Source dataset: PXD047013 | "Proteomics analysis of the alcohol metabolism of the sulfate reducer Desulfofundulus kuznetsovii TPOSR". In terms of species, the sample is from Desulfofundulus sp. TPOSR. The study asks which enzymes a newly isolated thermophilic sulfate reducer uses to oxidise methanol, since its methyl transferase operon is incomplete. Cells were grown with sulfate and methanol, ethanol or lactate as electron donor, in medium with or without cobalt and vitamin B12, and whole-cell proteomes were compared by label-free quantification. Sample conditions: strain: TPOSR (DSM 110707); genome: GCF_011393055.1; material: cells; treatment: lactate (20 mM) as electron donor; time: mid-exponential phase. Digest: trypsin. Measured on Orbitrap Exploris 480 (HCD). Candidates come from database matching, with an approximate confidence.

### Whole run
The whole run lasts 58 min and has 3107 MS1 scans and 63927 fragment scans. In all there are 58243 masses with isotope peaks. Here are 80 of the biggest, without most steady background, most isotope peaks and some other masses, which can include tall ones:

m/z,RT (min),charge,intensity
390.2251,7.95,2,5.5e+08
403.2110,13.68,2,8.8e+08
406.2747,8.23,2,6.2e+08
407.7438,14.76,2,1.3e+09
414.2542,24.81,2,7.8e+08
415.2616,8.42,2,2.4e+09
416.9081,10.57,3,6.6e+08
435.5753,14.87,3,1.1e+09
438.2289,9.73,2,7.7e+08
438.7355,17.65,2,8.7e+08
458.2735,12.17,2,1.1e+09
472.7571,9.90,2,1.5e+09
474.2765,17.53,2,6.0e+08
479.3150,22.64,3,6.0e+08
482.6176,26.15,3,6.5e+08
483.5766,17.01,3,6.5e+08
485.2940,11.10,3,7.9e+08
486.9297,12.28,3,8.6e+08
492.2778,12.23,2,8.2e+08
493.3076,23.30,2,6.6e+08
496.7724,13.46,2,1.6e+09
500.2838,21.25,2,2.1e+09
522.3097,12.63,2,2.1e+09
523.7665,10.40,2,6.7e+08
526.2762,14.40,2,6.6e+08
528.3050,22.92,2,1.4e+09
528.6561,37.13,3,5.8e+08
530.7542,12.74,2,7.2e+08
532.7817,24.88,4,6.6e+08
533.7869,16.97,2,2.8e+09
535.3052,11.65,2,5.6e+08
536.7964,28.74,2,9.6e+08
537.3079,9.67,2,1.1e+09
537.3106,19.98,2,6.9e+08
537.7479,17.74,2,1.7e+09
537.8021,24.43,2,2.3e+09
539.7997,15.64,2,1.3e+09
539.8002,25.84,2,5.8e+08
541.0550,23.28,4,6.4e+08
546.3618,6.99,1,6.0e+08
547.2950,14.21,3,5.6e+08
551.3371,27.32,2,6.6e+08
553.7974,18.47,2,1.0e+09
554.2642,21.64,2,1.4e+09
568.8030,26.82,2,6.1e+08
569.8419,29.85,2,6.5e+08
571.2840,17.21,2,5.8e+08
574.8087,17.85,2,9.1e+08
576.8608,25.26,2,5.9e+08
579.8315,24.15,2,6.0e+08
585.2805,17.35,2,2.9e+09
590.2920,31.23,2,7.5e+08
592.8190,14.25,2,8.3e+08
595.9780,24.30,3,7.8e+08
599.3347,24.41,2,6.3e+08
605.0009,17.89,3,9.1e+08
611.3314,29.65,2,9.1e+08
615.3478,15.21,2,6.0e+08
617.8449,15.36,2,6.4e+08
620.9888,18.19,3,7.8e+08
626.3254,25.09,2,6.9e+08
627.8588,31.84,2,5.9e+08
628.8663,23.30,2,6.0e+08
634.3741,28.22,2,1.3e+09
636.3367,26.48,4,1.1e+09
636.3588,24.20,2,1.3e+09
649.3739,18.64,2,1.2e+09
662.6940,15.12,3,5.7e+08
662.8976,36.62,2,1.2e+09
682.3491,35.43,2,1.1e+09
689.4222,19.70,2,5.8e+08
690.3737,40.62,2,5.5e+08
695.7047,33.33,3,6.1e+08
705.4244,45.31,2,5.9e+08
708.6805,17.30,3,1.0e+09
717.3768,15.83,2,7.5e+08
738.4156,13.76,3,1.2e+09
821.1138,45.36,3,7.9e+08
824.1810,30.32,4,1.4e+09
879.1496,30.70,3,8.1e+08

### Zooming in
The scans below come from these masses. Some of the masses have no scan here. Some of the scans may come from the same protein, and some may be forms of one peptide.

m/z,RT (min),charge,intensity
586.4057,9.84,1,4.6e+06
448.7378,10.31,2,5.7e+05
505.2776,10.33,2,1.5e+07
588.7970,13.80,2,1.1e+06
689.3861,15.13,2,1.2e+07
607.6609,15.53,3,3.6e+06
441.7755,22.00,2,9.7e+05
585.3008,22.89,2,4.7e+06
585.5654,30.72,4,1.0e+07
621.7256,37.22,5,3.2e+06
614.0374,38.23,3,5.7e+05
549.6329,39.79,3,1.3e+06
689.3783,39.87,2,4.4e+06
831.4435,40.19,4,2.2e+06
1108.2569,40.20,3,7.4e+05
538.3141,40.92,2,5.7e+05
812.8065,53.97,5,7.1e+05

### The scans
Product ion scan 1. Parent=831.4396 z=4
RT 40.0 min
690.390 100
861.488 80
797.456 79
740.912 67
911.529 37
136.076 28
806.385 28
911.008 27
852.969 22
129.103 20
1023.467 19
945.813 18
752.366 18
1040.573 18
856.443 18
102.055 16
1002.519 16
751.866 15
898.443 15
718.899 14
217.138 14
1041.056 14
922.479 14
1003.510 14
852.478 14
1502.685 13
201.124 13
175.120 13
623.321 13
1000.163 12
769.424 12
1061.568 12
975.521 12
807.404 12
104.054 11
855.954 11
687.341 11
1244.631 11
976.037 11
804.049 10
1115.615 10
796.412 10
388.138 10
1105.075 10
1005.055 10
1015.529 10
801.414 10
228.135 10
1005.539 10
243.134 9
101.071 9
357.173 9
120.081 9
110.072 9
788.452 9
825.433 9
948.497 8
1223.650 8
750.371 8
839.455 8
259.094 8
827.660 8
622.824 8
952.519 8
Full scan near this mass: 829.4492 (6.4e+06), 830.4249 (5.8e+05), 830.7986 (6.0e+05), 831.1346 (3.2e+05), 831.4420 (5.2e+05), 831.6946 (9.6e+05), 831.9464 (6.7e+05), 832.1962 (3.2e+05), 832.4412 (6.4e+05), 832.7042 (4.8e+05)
Putative IDs:
  YGYSVHVPVLEEEVQLTPALPVGE[+14.0157]EELRR: outside chance
  YGYSVHVPVLEEEVQLTPALPVGEE[+14.0157]ELRR: outside chance
  YGYSVHVPVLEEEVQLTPALPVGEEE[+14.0157]LRR: outside chance
  YGYSVHVPVLEEEVQLTPALPVGEEELR[+14.0157]R: outside chance
The doubt is over which residue is modified.
Source protein: Metallo-beta-lactamase family protein (SAMN02745219_00658, A0A1M6CFG6, Desulfofundulus thermosubterraneus), if the peptide is right
Annotation (top candidate):
immonium Q 101.07
immonium E 102.06
immonium H 110.07
immonium Y 136.08
y1 175.12
internal VQ 228.14
internal LE 243.13
internal EE 259.09
internal EEE 388.14
b11^2 622.82
b12^2 687.34
y12^2 690.39
y13^2 740.91
b13^2 751.87
b13^2 M+1 752.37
y14-H2O^2 788.45
y14^2 797.46
b7 806.39
y15-H2O^2 852.48
y15-NH3^2 852.97
y15^2 861.49
y16^2 911.01
y17^2 975.52
b9 1002.52
b11 1244.63

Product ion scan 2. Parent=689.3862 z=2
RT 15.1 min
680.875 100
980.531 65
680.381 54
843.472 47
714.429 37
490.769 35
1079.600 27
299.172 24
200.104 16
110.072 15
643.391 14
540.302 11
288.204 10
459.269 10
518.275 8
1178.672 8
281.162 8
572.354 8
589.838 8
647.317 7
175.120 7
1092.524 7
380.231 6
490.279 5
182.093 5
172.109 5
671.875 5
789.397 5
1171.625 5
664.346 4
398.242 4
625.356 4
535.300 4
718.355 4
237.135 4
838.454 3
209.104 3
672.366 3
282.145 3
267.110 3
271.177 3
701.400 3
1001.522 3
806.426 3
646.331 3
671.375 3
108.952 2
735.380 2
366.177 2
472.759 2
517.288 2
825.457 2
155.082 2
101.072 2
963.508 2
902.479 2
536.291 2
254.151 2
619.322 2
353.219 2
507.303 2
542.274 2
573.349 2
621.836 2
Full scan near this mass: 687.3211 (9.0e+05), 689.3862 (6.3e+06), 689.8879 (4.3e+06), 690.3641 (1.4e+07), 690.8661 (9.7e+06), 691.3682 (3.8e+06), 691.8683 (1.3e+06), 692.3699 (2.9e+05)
Putative IDs:
  QAVVHEAALGQVR: secure
Source protein: Uncharacterized conserved protein YloU, alkaline shock protein (Asp23) family (SAMN02745219_01778, A0A1M6GLQ6, Desulfofundulus thermosubterraneus)
Annotation:
a1 101.07
immonium H 110.07
a2 172.11
y1 175.12
b2-H2O 182.09
b2 200.10
internal VH 237.14
internal HE 267.11
a3 271.18
b3-H2O 281.16
b3-NH3 282.15
b3 299.17
internal VHE 366.18
b4-H2O 380.23
b4 398.24
y4 459.27
y9^2 490.77
a5 507.30
b5-H2O 517.29
b5-NH3 518.28
b5 535.30
y10^2 540.30
y5 572.35
y11^2 589.84
y12^2 625.36
y6 643.39
b6-H2O 646.33
b6-NH3 647.32
b6 664.35
parent-H2O^2 680.38
parent-NH3^2 680.88
y7 714.43
b7-NH3 718.36
b7 735.38
b8-NH3 789.40
b8 806.43
y8-H2O 825.46
y8 843.47
b9-NH3 902.48
y9-NH3 963.51
y9 980.53
y10 1079.60
y11 1178.67
Probable co-eluting peptide: HAGLYHGAAVDIR (2+), giving b2 209.10, y2 288.20, b5 542.27, y7 701.40, y8 838.45, y9 1001.52, b11 1092.52, y11 1171.63

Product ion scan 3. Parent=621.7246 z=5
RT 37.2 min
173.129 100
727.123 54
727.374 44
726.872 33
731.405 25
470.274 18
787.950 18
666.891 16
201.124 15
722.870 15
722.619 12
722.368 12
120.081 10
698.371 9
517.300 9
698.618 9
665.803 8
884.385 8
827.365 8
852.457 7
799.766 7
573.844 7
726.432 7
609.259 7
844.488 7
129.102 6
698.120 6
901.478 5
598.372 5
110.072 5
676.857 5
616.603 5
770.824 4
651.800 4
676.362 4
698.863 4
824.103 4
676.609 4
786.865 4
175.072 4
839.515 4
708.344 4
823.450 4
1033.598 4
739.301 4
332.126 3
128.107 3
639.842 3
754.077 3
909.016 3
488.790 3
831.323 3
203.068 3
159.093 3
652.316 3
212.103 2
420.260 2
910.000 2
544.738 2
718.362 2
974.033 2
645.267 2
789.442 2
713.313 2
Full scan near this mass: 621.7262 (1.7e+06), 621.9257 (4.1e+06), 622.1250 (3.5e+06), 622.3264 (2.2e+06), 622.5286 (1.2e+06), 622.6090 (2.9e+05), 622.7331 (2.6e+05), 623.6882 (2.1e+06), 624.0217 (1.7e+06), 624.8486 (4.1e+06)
Putative IDs:
  SIDSFSAHADKEELLEWLGHLQKPPTR: secure
Source protein: Metallo-beta-lactamase family protein (SAMN02745219_00658, A0A1M6CFG6, Desulfofundulus thermosubterraneus)
Annotation:
immonium H 110.07
immonium F 120.08
immonium W 159.09
a2 173.13
internal DS-CO 175.07
b2 201.12
internal DS 203.07
y7^2 420.26
y4 470.27
y8^2 488.79
y9^2 517.30
y10^2 573.84
y5 598.37
y11^2 666.89
y6 726.43
y12^2 731.41
y19^3 754.08
y13^2 787.95
y20^3 799.77
y21^3 823.45
b8-H2O 827.37
y7 839.52
y14^2 844.49
y22^3 852.46
y23^3 901.48
y15^2 909.02
y9 1033.60

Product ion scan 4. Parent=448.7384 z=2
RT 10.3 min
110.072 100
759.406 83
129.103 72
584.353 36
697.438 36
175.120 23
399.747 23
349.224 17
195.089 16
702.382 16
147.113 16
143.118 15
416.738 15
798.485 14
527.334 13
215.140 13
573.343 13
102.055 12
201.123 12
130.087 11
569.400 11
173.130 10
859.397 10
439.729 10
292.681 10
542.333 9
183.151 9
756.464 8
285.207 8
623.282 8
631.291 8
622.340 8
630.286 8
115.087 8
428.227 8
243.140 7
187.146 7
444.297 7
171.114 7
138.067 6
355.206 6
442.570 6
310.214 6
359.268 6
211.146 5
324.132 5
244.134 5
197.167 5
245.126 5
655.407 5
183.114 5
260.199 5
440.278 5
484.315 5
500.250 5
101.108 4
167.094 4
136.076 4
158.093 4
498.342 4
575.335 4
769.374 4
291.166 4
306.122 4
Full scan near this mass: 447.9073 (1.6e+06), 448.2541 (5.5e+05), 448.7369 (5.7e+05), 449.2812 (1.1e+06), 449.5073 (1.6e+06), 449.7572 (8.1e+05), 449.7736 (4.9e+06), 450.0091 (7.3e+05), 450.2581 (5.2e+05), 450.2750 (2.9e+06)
Putative IDs:
  HGEEVAVR: probable
Source protein: Metallo-beta-lactamase family protein (SAMN02745219_00658, A0A1M6CFG6, Desulfofundulus thermosubterraneus)
Annotation:
immonium E 102.06
immonium H 110.07
y1-NH3 158.09
a2 167.09
y1 175.12
b2 195.09
b3-H2O 306.12
b3 324.13
parent-H2O^2 439.73
y4 444.30
y5 573.34
b6 623.28
y6 702.38
y7 759.41

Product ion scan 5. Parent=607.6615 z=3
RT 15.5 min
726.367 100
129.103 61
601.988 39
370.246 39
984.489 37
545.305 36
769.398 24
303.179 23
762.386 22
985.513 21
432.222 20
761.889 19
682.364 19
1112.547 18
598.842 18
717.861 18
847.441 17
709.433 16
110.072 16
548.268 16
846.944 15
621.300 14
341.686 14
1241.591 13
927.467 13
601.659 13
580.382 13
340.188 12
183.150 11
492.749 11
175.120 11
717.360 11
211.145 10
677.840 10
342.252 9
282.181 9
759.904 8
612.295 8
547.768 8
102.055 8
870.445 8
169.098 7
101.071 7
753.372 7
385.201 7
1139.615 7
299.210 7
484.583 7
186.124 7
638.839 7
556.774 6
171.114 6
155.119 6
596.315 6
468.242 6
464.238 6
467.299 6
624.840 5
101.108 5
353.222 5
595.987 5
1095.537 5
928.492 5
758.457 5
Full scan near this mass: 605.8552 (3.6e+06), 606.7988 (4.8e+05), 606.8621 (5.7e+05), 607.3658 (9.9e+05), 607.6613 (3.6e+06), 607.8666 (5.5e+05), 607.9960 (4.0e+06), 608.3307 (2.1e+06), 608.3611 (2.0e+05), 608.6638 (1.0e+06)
Putative IDs:
  KGLAPLEQGGTSHLEQR: secure
Source protein: Cobyric acid synthase (cobQ, A0A1M6B9Z4, Desulfofundulus thermosubterraneus)
Annotation:
immonium Q 101.07
a1 101.11
immonium E 102.06
immonium H 110.07
b2-NH3 169.10
internal GL 171.11
y1 175.12
internal PL-CO 183.15
b2 186.12
internal PL 211.15
b3-NH3 282.18
b3 299.21
y2 303.18
internal PLE 340.19
y5^2 341.69
a4 342.25
b4-NH3 353.22
b4 370.25
y6^2 385.20
y3 432.22
y8^2 464.24
b5 467.30
y9^2 492.75
y4 545.31
y10-H2O^2 547.77
y10-NH3^2 548.27
y10^2 556.77
b6 580.38
parent-H2O^3 601.66
parent-NH3^3 601.99
y11-H2O^2 612.30
y11^2 621.30
b13^2 638.84
y12^2 677.84
y5 682.36
b7 709.43
y13-H2O^2 717.36
y13-NH3^2 717.86
y13^2 726.37
y14-NH3^2 753.37
b15^2 759.90
y14^2 761.89
y14^2 M+1 762.39
y6 769.40
y16^2 846.94
y16^2 M+1 847.44
y7 870.45
y8 927.47
y9 984.49
y10 1112.55
b12 1139.62
y11 1241.59

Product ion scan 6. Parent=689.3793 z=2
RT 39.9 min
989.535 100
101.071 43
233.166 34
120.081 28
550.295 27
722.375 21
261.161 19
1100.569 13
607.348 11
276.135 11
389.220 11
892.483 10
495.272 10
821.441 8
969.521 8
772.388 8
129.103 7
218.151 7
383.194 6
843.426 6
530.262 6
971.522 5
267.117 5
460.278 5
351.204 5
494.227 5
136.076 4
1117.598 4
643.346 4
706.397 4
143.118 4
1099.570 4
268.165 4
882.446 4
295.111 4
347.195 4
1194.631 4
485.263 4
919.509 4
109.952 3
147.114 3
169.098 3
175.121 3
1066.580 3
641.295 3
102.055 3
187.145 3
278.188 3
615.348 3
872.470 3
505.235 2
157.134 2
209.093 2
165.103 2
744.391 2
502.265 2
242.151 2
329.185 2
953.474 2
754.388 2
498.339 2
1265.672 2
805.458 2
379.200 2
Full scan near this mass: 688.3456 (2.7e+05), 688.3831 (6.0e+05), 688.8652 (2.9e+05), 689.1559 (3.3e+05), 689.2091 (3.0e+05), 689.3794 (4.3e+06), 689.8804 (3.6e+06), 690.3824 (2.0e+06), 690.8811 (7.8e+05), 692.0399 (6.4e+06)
Putative IDs:
  LFQPAVDFLEAK: secure
Source protein: Cobyric acid synthase (cobQ, A0A1M6B9Z4, Desulfofundulus thermosubterraneus)
Annotation:
immonium Q 101.07
immonium E 102.06
immonium F 120.08
y1-H2O 129.10
y1 147.11
internal PA 169.10
y2 218.15
a2 233.17
b2 261.16
internal PAV 268.17
internal FQ 276.14
y3-H2O 329.19
y3 347.20
internal PAVD 383.19
b3 389.22
y4 460.28
y9^2 495.27
internal DFLE 505.24
internal PAVDF 530.26
y10-H2O^2 550.30
y5 607.35
internal PAVDFL 643.35
y6 722.38
b7-NH3 754.39
y7 821.44
y8 892.48
y9-H2O 971.52
y9 989.54
y10-NH3 1100.57
y10 1117.60

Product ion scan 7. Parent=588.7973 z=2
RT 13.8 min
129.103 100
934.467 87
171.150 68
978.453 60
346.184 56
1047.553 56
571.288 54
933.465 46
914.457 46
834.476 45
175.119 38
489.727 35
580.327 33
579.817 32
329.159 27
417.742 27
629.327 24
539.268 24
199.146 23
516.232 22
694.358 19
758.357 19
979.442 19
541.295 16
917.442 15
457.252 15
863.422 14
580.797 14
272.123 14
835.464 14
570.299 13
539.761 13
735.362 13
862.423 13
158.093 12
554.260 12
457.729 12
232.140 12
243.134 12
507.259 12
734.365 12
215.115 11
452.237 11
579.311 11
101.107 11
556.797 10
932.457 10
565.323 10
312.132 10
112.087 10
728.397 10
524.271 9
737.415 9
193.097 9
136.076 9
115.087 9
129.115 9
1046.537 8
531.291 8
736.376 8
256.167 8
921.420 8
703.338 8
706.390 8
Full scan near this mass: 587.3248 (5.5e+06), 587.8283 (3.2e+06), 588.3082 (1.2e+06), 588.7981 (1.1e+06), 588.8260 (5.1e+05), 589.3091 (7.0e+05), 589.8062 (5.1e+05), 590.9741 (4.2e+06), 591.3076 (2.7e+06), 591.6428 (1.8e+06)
Putative IDs:
  VVGYEIHM[+15.9949]GR: secure
Source protein: Cobyric acid synthase (cobQ, A0A1M6B9Z4, Desulfofundulus thermosubterraneus)
Annotation:
immonium R-NH3 112.09
immonium R 129.12
immonium Y 136.08
y1-NH3 158.09
a2 171.15
y1 175.12
b2 199.15
y2-NH3 215.12
y2 232.14
b3 256.17
y4-CH4SO 452.24
y8-CH4SO^2 457.73
y8^2 489.73
y9-CH4SO^2 507.26
y4 516.23
y9^2 539.27
parent-CH4SO^2 556.80
y5-CH4SO 565.32
y5 629.33
y6 758.36
y7 921.42
y8 978.45

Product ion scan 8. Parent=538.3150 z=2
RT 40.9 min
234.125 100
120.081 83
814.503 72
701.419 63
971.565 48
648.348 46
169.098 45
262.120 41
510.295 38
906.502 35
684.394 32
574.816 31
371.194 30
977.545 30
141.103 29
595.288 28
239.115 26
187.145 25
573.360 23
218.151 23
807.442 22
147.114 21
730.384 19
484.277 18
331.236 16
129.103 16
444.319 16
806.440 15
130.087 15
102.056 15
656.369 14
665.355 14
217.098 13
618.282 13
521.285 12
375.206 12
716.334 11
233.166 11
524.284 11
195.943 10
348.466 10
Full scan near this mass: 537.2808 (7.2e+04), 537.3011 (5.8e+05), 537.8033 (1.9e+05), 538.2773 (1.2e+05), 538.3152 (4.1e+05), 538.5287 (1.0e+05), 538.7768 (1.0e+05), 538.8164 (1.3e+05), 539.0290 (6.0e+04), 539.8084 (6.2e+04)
Putative IDs:
  NFLQELIAK: secure
Source protein: Polyhydroxyalkanoate synthesis regulator phasin (SAMN02745219_00987, A0A1M6DNP5, Desulfofundulus thermosubterraneus)
Annotation:
immonium E 102.06
immonium F 120.08
y1-H2O 129.10
y1-NH3 130.09
y1 147.11
y2 218.15
a2 234.13
b2 262.12
y3 331.24
internal LQE 371.19
b3 375.21
y4 444.32
internal LQEL 484.28
y5 573.36
y6-NH3 684.39
y6 701.42
y7 814.50

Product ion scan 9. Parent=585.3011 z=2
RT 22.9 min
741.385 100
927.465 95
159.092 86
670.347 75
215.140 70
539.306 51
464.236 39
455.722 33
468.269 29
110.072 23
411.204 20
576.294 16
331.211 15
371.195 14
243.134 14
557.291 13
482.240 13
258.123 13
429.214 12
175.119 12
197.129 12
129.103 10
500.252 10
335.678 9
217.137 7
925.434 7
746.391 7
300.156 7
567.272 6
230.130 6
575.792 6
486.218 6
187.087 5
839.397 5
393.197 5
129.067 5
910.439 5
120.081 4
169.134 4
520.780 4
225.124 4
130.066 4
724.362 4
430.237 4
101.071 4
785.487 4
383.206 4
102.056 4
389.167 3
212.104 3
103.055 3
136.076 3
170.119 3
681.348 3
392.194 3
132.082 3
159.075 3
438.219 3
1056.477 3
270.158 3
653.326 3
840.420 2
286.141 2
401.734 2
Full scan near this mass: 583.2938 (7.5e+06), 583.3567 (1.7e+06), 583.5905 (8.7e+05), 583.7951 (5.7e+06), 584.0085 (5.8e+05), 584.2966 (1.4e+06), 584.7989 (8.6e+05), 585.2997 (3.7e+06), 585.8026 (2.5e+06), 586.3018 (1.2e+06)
Putative IDs:
  EIWAMAHGVR: secure
Source protein: 4Fe-4S dicluster domain-containing protein (GFC01_10195, A0A6N7IRB0, Desulfofundulus thermobenzoicus)
Annotation:
a1 102.06
immonium H 110.07
immonium W 159.09
y1 175.12
a2 215.14
b2-H2O 225.12
internal WA-CO 230.13
b2 243.13
internal WA 258.12
y5^2 270.16
y3 331.21
y6^2 335.68
y7^2 371.20
internal WAM 389.17
b3-H2O 411.20
b3 429.21
y8-NH3^2 455.72
y8^2 464.24
y4 468.27
b4-H2O 482.24
b4 500.25
y9^2 520.78
y5 539.31
parent-H2O^2 576.29
y6-NH3 653.33
y6 670.35
y7-NH3 724.36
y7 741.39
b7 839.40
y8-NH3 910.44
y8 927.47

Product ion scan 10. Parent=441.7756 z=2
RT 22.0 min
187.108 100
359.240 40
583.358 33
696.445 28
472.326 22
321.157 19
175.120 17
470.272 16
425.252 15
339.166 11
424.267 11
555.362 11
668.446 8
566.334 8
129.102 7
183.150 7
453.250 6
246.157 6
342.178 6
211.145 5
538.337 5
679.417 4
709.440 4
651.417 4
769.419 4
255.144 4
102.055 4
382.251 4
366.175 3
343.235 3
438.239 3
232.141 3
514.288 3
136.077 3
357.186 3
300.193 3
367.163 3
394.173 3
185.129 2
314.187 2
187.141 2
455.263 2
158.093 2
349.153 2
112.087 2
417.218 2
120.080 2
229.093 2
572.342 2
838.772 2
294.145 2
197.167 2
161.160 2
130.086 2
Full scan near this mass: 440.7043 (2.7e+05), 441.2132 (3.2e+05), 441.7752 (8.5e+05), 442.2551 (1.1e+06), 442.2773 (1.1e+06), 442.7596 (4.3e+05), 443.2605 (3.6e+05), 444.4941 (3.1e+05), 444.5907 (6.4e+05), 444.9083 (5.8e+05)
Putative IDs:
  KGGNLIIPA: probable
Source protein: Metallo-beta-lactamase family protein (SAMN02745219_00658, A0A1M6CFG6, Desulfofundulus thermosubterraneus)
Annotation:
internal IP-CO 183.15
y2 187.11
internal IP 211.15
internal GGN 229.09
y3 300.19
internal GGNL 342.18
b4 357.19
b5-NH3 453.25
b5 470.27
a6 555.36
b6-NH3 566.33
b6 583.36
a7 668.45
b7-NH3 679.42
b7 696.45

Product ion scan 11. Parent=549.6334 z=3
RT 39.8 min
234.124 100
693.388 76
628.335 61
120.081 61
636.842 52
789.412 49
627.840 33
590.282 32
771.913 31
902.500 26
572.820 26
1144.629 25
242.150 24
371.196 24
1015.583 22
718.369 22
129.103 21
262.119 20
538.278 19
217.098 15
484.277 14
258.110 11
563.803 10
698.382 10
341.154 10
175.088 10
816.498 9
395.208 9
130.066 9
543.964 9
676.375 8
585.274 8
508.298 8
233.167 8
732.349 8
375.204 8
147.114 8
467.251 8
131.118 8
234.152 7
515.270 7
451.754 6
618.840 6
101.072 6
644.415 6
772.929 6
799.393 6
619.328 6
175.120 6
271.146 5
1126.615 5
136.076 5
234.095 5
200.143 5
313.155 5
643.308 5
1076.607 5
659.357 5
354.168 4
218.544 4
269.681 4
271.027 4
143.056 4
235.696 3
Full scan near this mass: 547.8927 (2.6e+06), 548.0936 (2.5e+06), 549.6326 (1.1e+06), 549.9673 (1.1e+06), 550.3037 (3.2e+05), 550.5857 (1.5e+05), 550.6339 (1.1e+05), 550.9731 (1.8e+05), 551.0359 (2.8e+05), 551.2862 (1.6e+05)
Relative to scan 8, the neutral mass is about 571.26 Da heavier. Shared peaks include scan 8's b2, b3 and y1. Shifted by that mass: that scan's y2 to 789.41 (y7 here), y3 to 902.50 (y8 here), y4 to 1015.58 (y9 here), y5 to 1144.63 (y10 here).
Putative IDs:
  NFLQELIAKGEQEK: secure
Source protein: Polyhydroxyalkanoate synthesis regulator phasin (SAMN02745219_00987, A0A1M6DNP5, Desulfofundulus thermosubterraneus)
Annotation:
immonium Q 101.07
immonium F 120.08
y1-H2O 129.10
y2-NH3^2 130.07
y1 147.11
a2 234.12
internal LQ 242.15
internal QE 258.11
b2 262.12
internal LQE 371.20
b3 375.20
y7^2 395.21
y8^2 451.75
internal LQEL 484.28
y9^2 508.30
parent-NH3^3 543.96
y10-H2O^2 563.80
y10^2 572.82
y5 590.28
y11-H2O^2 627.84
y11-NH3^2 628.34
y11^2 636.84
y12^2 693.39
y6 718.37
y7 789.41
y8 902.50
y9 1015.58
y10-H2O 1126.62
y10 1144.63

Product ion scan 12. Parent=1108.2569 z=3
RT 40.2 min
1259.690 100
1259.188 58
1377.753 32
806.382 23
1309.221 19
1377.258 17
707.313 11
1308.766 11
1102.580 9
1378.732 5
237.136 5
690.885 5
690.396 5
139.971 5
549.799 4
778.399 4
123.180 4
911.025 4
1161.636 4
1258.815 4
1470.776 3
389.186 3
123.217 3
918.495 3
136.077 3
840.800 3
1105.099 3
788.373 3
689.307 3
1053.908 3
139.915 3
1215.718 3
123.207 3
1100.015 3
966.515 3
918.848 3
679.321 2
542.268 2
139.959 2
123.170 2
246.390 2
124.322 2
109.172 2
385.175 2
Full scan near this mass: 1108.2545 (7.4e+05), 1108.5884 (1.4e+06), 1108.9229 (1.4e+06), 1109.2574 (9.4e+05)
Putative IDs:
  YGYSVHVPVLEEEVQLTPALPVGE[+14.0157]EELRR: outside chance
  YGYSVHVPVLEEEVQLTPALPVGEE[+14.0157]ELRR: outside chance
  YGYSVHVPVLEEEVQLTPALPVGEEE[+14.0157]LRR: outside chance
  YGYSVHVPVLEEEVQLTPALPVGEEELR[+14.0157]R: outside chance
The doubt is over which residue is modified.
Source protein: Metallo-beta-lactamase family protein (SAMN02745219_00658, A0A1M6CFG6, Desulfofundulus thermosubterraneus), if the peptide is right
Annotation (top candidate):
immonium Y 136.08
y9^2 549.80
a6 679.32
b6-H2O 689.31
y12^2 690.40
b6 707.31
b7-H2O 788.37
b7 806.38
y16^2 911.03
y17-H2O^2 966.52
parent-NH3^3 1102.58
y22^2 1259.19
y22^2 M+1 1259.69
y24^2 1377.26
y24^2 M+1 1377.75

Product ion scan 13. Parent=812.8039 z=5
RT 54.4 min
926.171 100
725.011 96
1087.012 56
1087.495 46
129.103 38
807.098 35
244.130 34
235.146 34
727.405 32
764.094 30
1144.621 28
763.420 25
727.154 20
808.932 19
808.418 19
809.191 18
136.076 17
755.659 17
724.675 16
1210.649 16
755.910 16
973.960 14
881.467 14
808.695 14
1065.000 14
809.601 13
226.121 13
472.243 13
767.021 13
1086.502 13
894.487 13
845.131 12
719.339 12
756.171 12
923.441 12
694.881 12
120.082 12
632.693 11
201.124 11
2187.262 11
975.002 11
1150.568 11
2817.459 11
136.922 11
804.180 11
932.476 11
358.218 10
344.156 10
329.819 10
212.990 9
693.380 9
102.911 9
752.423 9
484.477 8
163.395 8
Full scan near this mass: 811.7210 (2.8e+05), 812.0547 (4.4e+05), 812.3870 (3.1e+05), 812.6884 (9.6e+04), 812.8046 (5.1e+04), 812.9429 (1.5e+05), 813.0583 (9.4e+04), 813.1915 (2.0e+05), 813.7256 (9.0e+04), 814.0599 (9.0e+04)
Putative IDs: unknown

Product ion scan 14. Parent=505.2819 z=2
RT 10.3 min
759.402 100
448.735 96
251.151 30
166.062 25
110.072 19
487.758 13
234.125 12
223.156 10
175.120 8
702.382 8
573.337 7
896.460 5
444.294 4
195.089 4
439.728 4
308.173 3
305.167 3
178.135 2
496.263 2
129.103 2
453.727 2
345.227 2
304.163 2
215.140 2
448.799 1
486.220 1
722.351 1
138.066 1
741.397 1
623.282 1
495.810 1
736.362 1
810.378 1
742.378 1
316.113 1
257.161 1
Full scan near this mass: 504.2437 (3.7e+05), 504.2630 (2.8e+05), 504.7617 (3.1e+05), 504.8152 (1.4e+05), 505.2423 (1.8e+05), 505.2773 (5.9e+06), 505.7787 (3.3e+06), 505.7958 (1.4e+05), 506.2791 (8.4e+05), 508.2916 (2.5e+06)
Relative to scan 4, this peptide measures about 113.09 Da heavier. The two peak together, so the shorter may have broken off the longer in the ion source. Recurring here: that scan's y1, y4, y5, y6 and y7. Moved by the same mass: scan 4's b2 to 308.17 (b3 here), b6 to 736.36 (b7 here).
Putative IDs:
  IHGEEVAVR: probable
Source protein: Metallo-beta-lactamase family protein (SAMN02745219_00658, A0A1M6CFG6, Desulfofundulus thermosubterraneus)
Annotation:
immonium H 110.07
y1 175.12
internal HG 195.09
a2 223.16
b2 251.15
y2-NH3 257.16
b3 308.17
internal GEE 316.11
y3 345.23
y8-H2O^2 439.73
y4 444.29
y8^2 448.74
y5 573.34
y6 702.38
b7 736.36
y7-H2O 741.40
y7-NH3 742.38
y7 759.40
y8 896.46

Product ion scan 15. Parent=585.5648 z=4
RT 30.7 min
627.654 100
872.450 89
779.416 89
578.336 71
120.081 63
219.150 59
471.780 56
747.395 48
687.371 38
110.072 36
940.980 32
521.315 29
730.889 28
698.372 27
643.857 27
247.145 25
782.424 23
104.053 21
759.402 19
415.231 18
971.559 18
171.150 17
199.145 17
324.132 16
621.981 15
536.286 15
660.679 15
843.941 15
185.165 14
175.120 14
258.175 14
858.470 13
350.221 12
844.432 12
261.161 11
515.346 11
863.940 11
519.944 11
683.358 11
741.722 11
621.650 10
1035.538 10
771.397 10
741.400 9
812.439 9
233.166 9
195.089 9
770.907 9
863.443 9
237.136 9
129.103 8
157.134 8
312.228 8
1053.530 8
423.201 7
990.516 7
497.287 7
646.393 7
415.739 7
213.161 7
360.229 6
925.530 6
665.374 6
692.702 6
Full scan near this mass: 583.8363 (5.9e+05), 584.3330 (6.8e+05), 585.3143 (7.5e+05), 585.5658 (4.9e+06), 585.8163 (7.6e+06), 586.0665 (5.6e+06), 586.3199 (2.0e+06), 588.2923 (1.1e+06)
Putative IDs:
  VFLVHGEPSSMNVLAQDIARR: secure
Source protein: Metallo-beta-lactamase family protein (SAMN02745219_00658, A0A1M6CFG6, Desulfofundulus thermosubterraneus)
Annotation:
immonium M 104.05
immonium H 110.07
immonium F 120.08
y1 175.12
internal LV-CO 185.17
internal HG 195.09
internal LV 213.16
a2 219.15
internal FL-CO 233.17
internal VH 237.14
b2 247.15
y4^2 258.18
internal FL 261.16
internal HGE 324.13
internal LVH 350.22
b3 360.23
internal VHGE 423.20
y8^2 471.78
internal FLVH 497.29
y4 515.35
y14^3 519.94
y9^2 521.32
y10^2 578.34
y17^3 627.65
y11^2 643.86
y18^3 660.68
y12^2 687.37
y19^3 698.37
y13^2 730.89
y6-NH3 741.40
y20^3 747.40
y14-NH3^2 770.91
y14^2 779.42
b7 782.42
y7-NH3 812.44
y15^2 843.94
y16-H2O^2 863.44
y16-NH3^2 863.94
y16^2 872.45
y8-NH3 925.53
y17^2 940.98
y18^2 990.52
b10-H2O 1035.54
Probable co-eluting peptide: VVLVDADIGLR (2+), giving b2 199.15, b3 312.23, y7 759.40, y8 858.47, y9 971.56

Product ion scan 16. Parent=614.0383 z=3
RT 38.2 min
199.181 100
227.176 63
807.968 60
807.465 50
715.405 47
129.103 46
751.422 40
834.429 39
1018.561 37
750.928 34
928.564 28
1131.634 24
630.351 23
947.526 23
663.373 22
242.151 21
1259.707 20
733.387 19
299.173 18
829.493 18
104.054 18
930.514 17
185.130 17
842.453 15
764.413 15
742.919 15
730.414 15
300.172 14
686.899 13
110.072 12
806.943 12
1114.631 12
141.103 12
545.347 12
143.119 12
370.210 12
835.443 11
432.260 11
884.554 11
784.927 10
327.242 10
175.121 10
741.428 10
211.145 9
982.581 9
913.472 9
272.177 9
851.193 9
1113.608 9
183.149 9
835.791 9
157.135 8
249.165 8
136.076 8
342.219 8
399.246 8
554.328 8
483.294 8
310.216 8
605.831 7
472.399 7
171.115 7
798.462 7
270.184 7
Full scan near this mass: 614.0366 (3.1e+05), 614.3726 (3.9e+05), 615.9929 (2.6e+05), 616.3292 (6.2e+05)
Putative IDs:
  LILAGIGALALTTERAEK: secure
Source protein: Polyhydroxyalkanoate synthesis regulator phasin (SAMN02745219_00987, A0A1M6DNP5, Desulfofundulus thermosubterraneus)
Annotation:
y1-H2O 129.10
internal GI-CO 143.12
internal LA-CO 157.14
internal GI 171.12
internal LA 185.13
a2 199.18
b2 227.18
internal LAG 242.15
internal AGIG 299.17
y12^2 630.35
y13^2 686.90
y14^2 715.41
y6 733.39
y15^2 750.93
y16-H2O^2 798.46
y16^2 807.47
y16^2 M+1 807.97
y7 834.43
y8 947.53
y9 1018.56
y10-H2O 1113.61
y10-NH3 1114.63
y10 1131.63
y12 1259.71

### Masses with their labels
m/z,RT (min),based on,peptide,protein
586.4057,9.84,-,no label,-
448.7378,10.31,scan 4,HGEEVAVR,Metallo-beta-lactamase family protein (A0A1M6CFG6)
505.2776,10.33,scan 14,IHGEEVAVR,Metallo-beta-lactamase family protein (A0A1M6CFG6)
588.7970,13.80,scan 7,VVGYEIHM[+15.9949]GR,cobQ
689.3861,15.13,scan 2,QAVVHEAALGQVR,"Uncharacterized conserved protein YloU, alkaline shock protein (Asp23) family (A0A1M6GLQ6)"
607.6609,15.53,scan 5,KGLAPLEQGGTSHLEQR,cobQ
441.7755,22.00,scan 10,KGGNLIIPA,Metallo-beta-lactamase family protein (A0A1M6CFG6)
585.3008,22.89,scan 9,EIWAMAHGVR,4Fe-4S dicluster domain-containing protein (A0A6N7IRB0)
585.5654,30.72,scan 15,VFLVHGEPSSMNVLAQDIARR,Metallo-beta-lactamase family protein (A0A1M6CFG6)
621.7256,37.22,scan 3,SIDSFSAHADKEELLEWLGHLQKPPTR,Metallo-beta-lactamase family protein (A0A1M6CFG6)
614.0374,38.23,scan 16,LILAGIGALALTTERAEK,Polyhydroxyalkanoate synthesis regulator phasin (A0A1M6DNP5)
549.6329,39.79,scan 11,NFLQELIAKGEQEK,Polyhydroxyalkanoate synthesis regulator phasin (A0A1M6DNP5)
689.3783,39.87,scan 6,LFQPAVDFLEAK,cobQ
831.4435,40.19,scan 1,YGYSVHVPVLEEEVQLTPALPVGE[+14.0157]EELRR (only a guess),"Metallo-beta-lactamase family protein (A0A1M6CFG6), if the peptide is right"
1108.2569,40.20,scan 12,YGYSVHVPVLEEEVQLTPALPVGE[+14.0157]EELRR (only a guess),"Metallo-beta-lactamase family protein (A0A1M6CFG6), if the peptide is right"
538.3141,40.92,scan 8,NFLQELIAK,Polyhydroxyalkanoate synthesis regulator phasin (A0A1M6DNP5)
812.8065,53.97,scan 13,no label,-

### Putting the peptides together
- Scans 3, 4, 10, 14 and 15: 5 peptides of Metallo-beta-lactamase family protein (SAMN02745219_00658, A0A1M6CFG6, Desulfofundulus thermosubterraneus). These scans cover residues 239-247, 387-395 and 400-447 of its 520 residues. Scans 1 and 12 may belong here too.
- Scans 5, 6 and 7: 3 peptides of Cobyric acid synthase (cobQ, A0A1M6B9Z4, Desulfofundulus thermosubterraneus). These scans cover residues 206-217, 399-408 and 468-484 of its 523 residues.
- Scans 8, 11 and 16: 3 peptides of Polyhydroxyalkanoate synthesis regulator phasin (SAMN02745219_00987, A0A1M6DNP5, Desulfofundulus thermosubterraneus). These scans cover residues 8-25 and 43-56 of its 103 residues.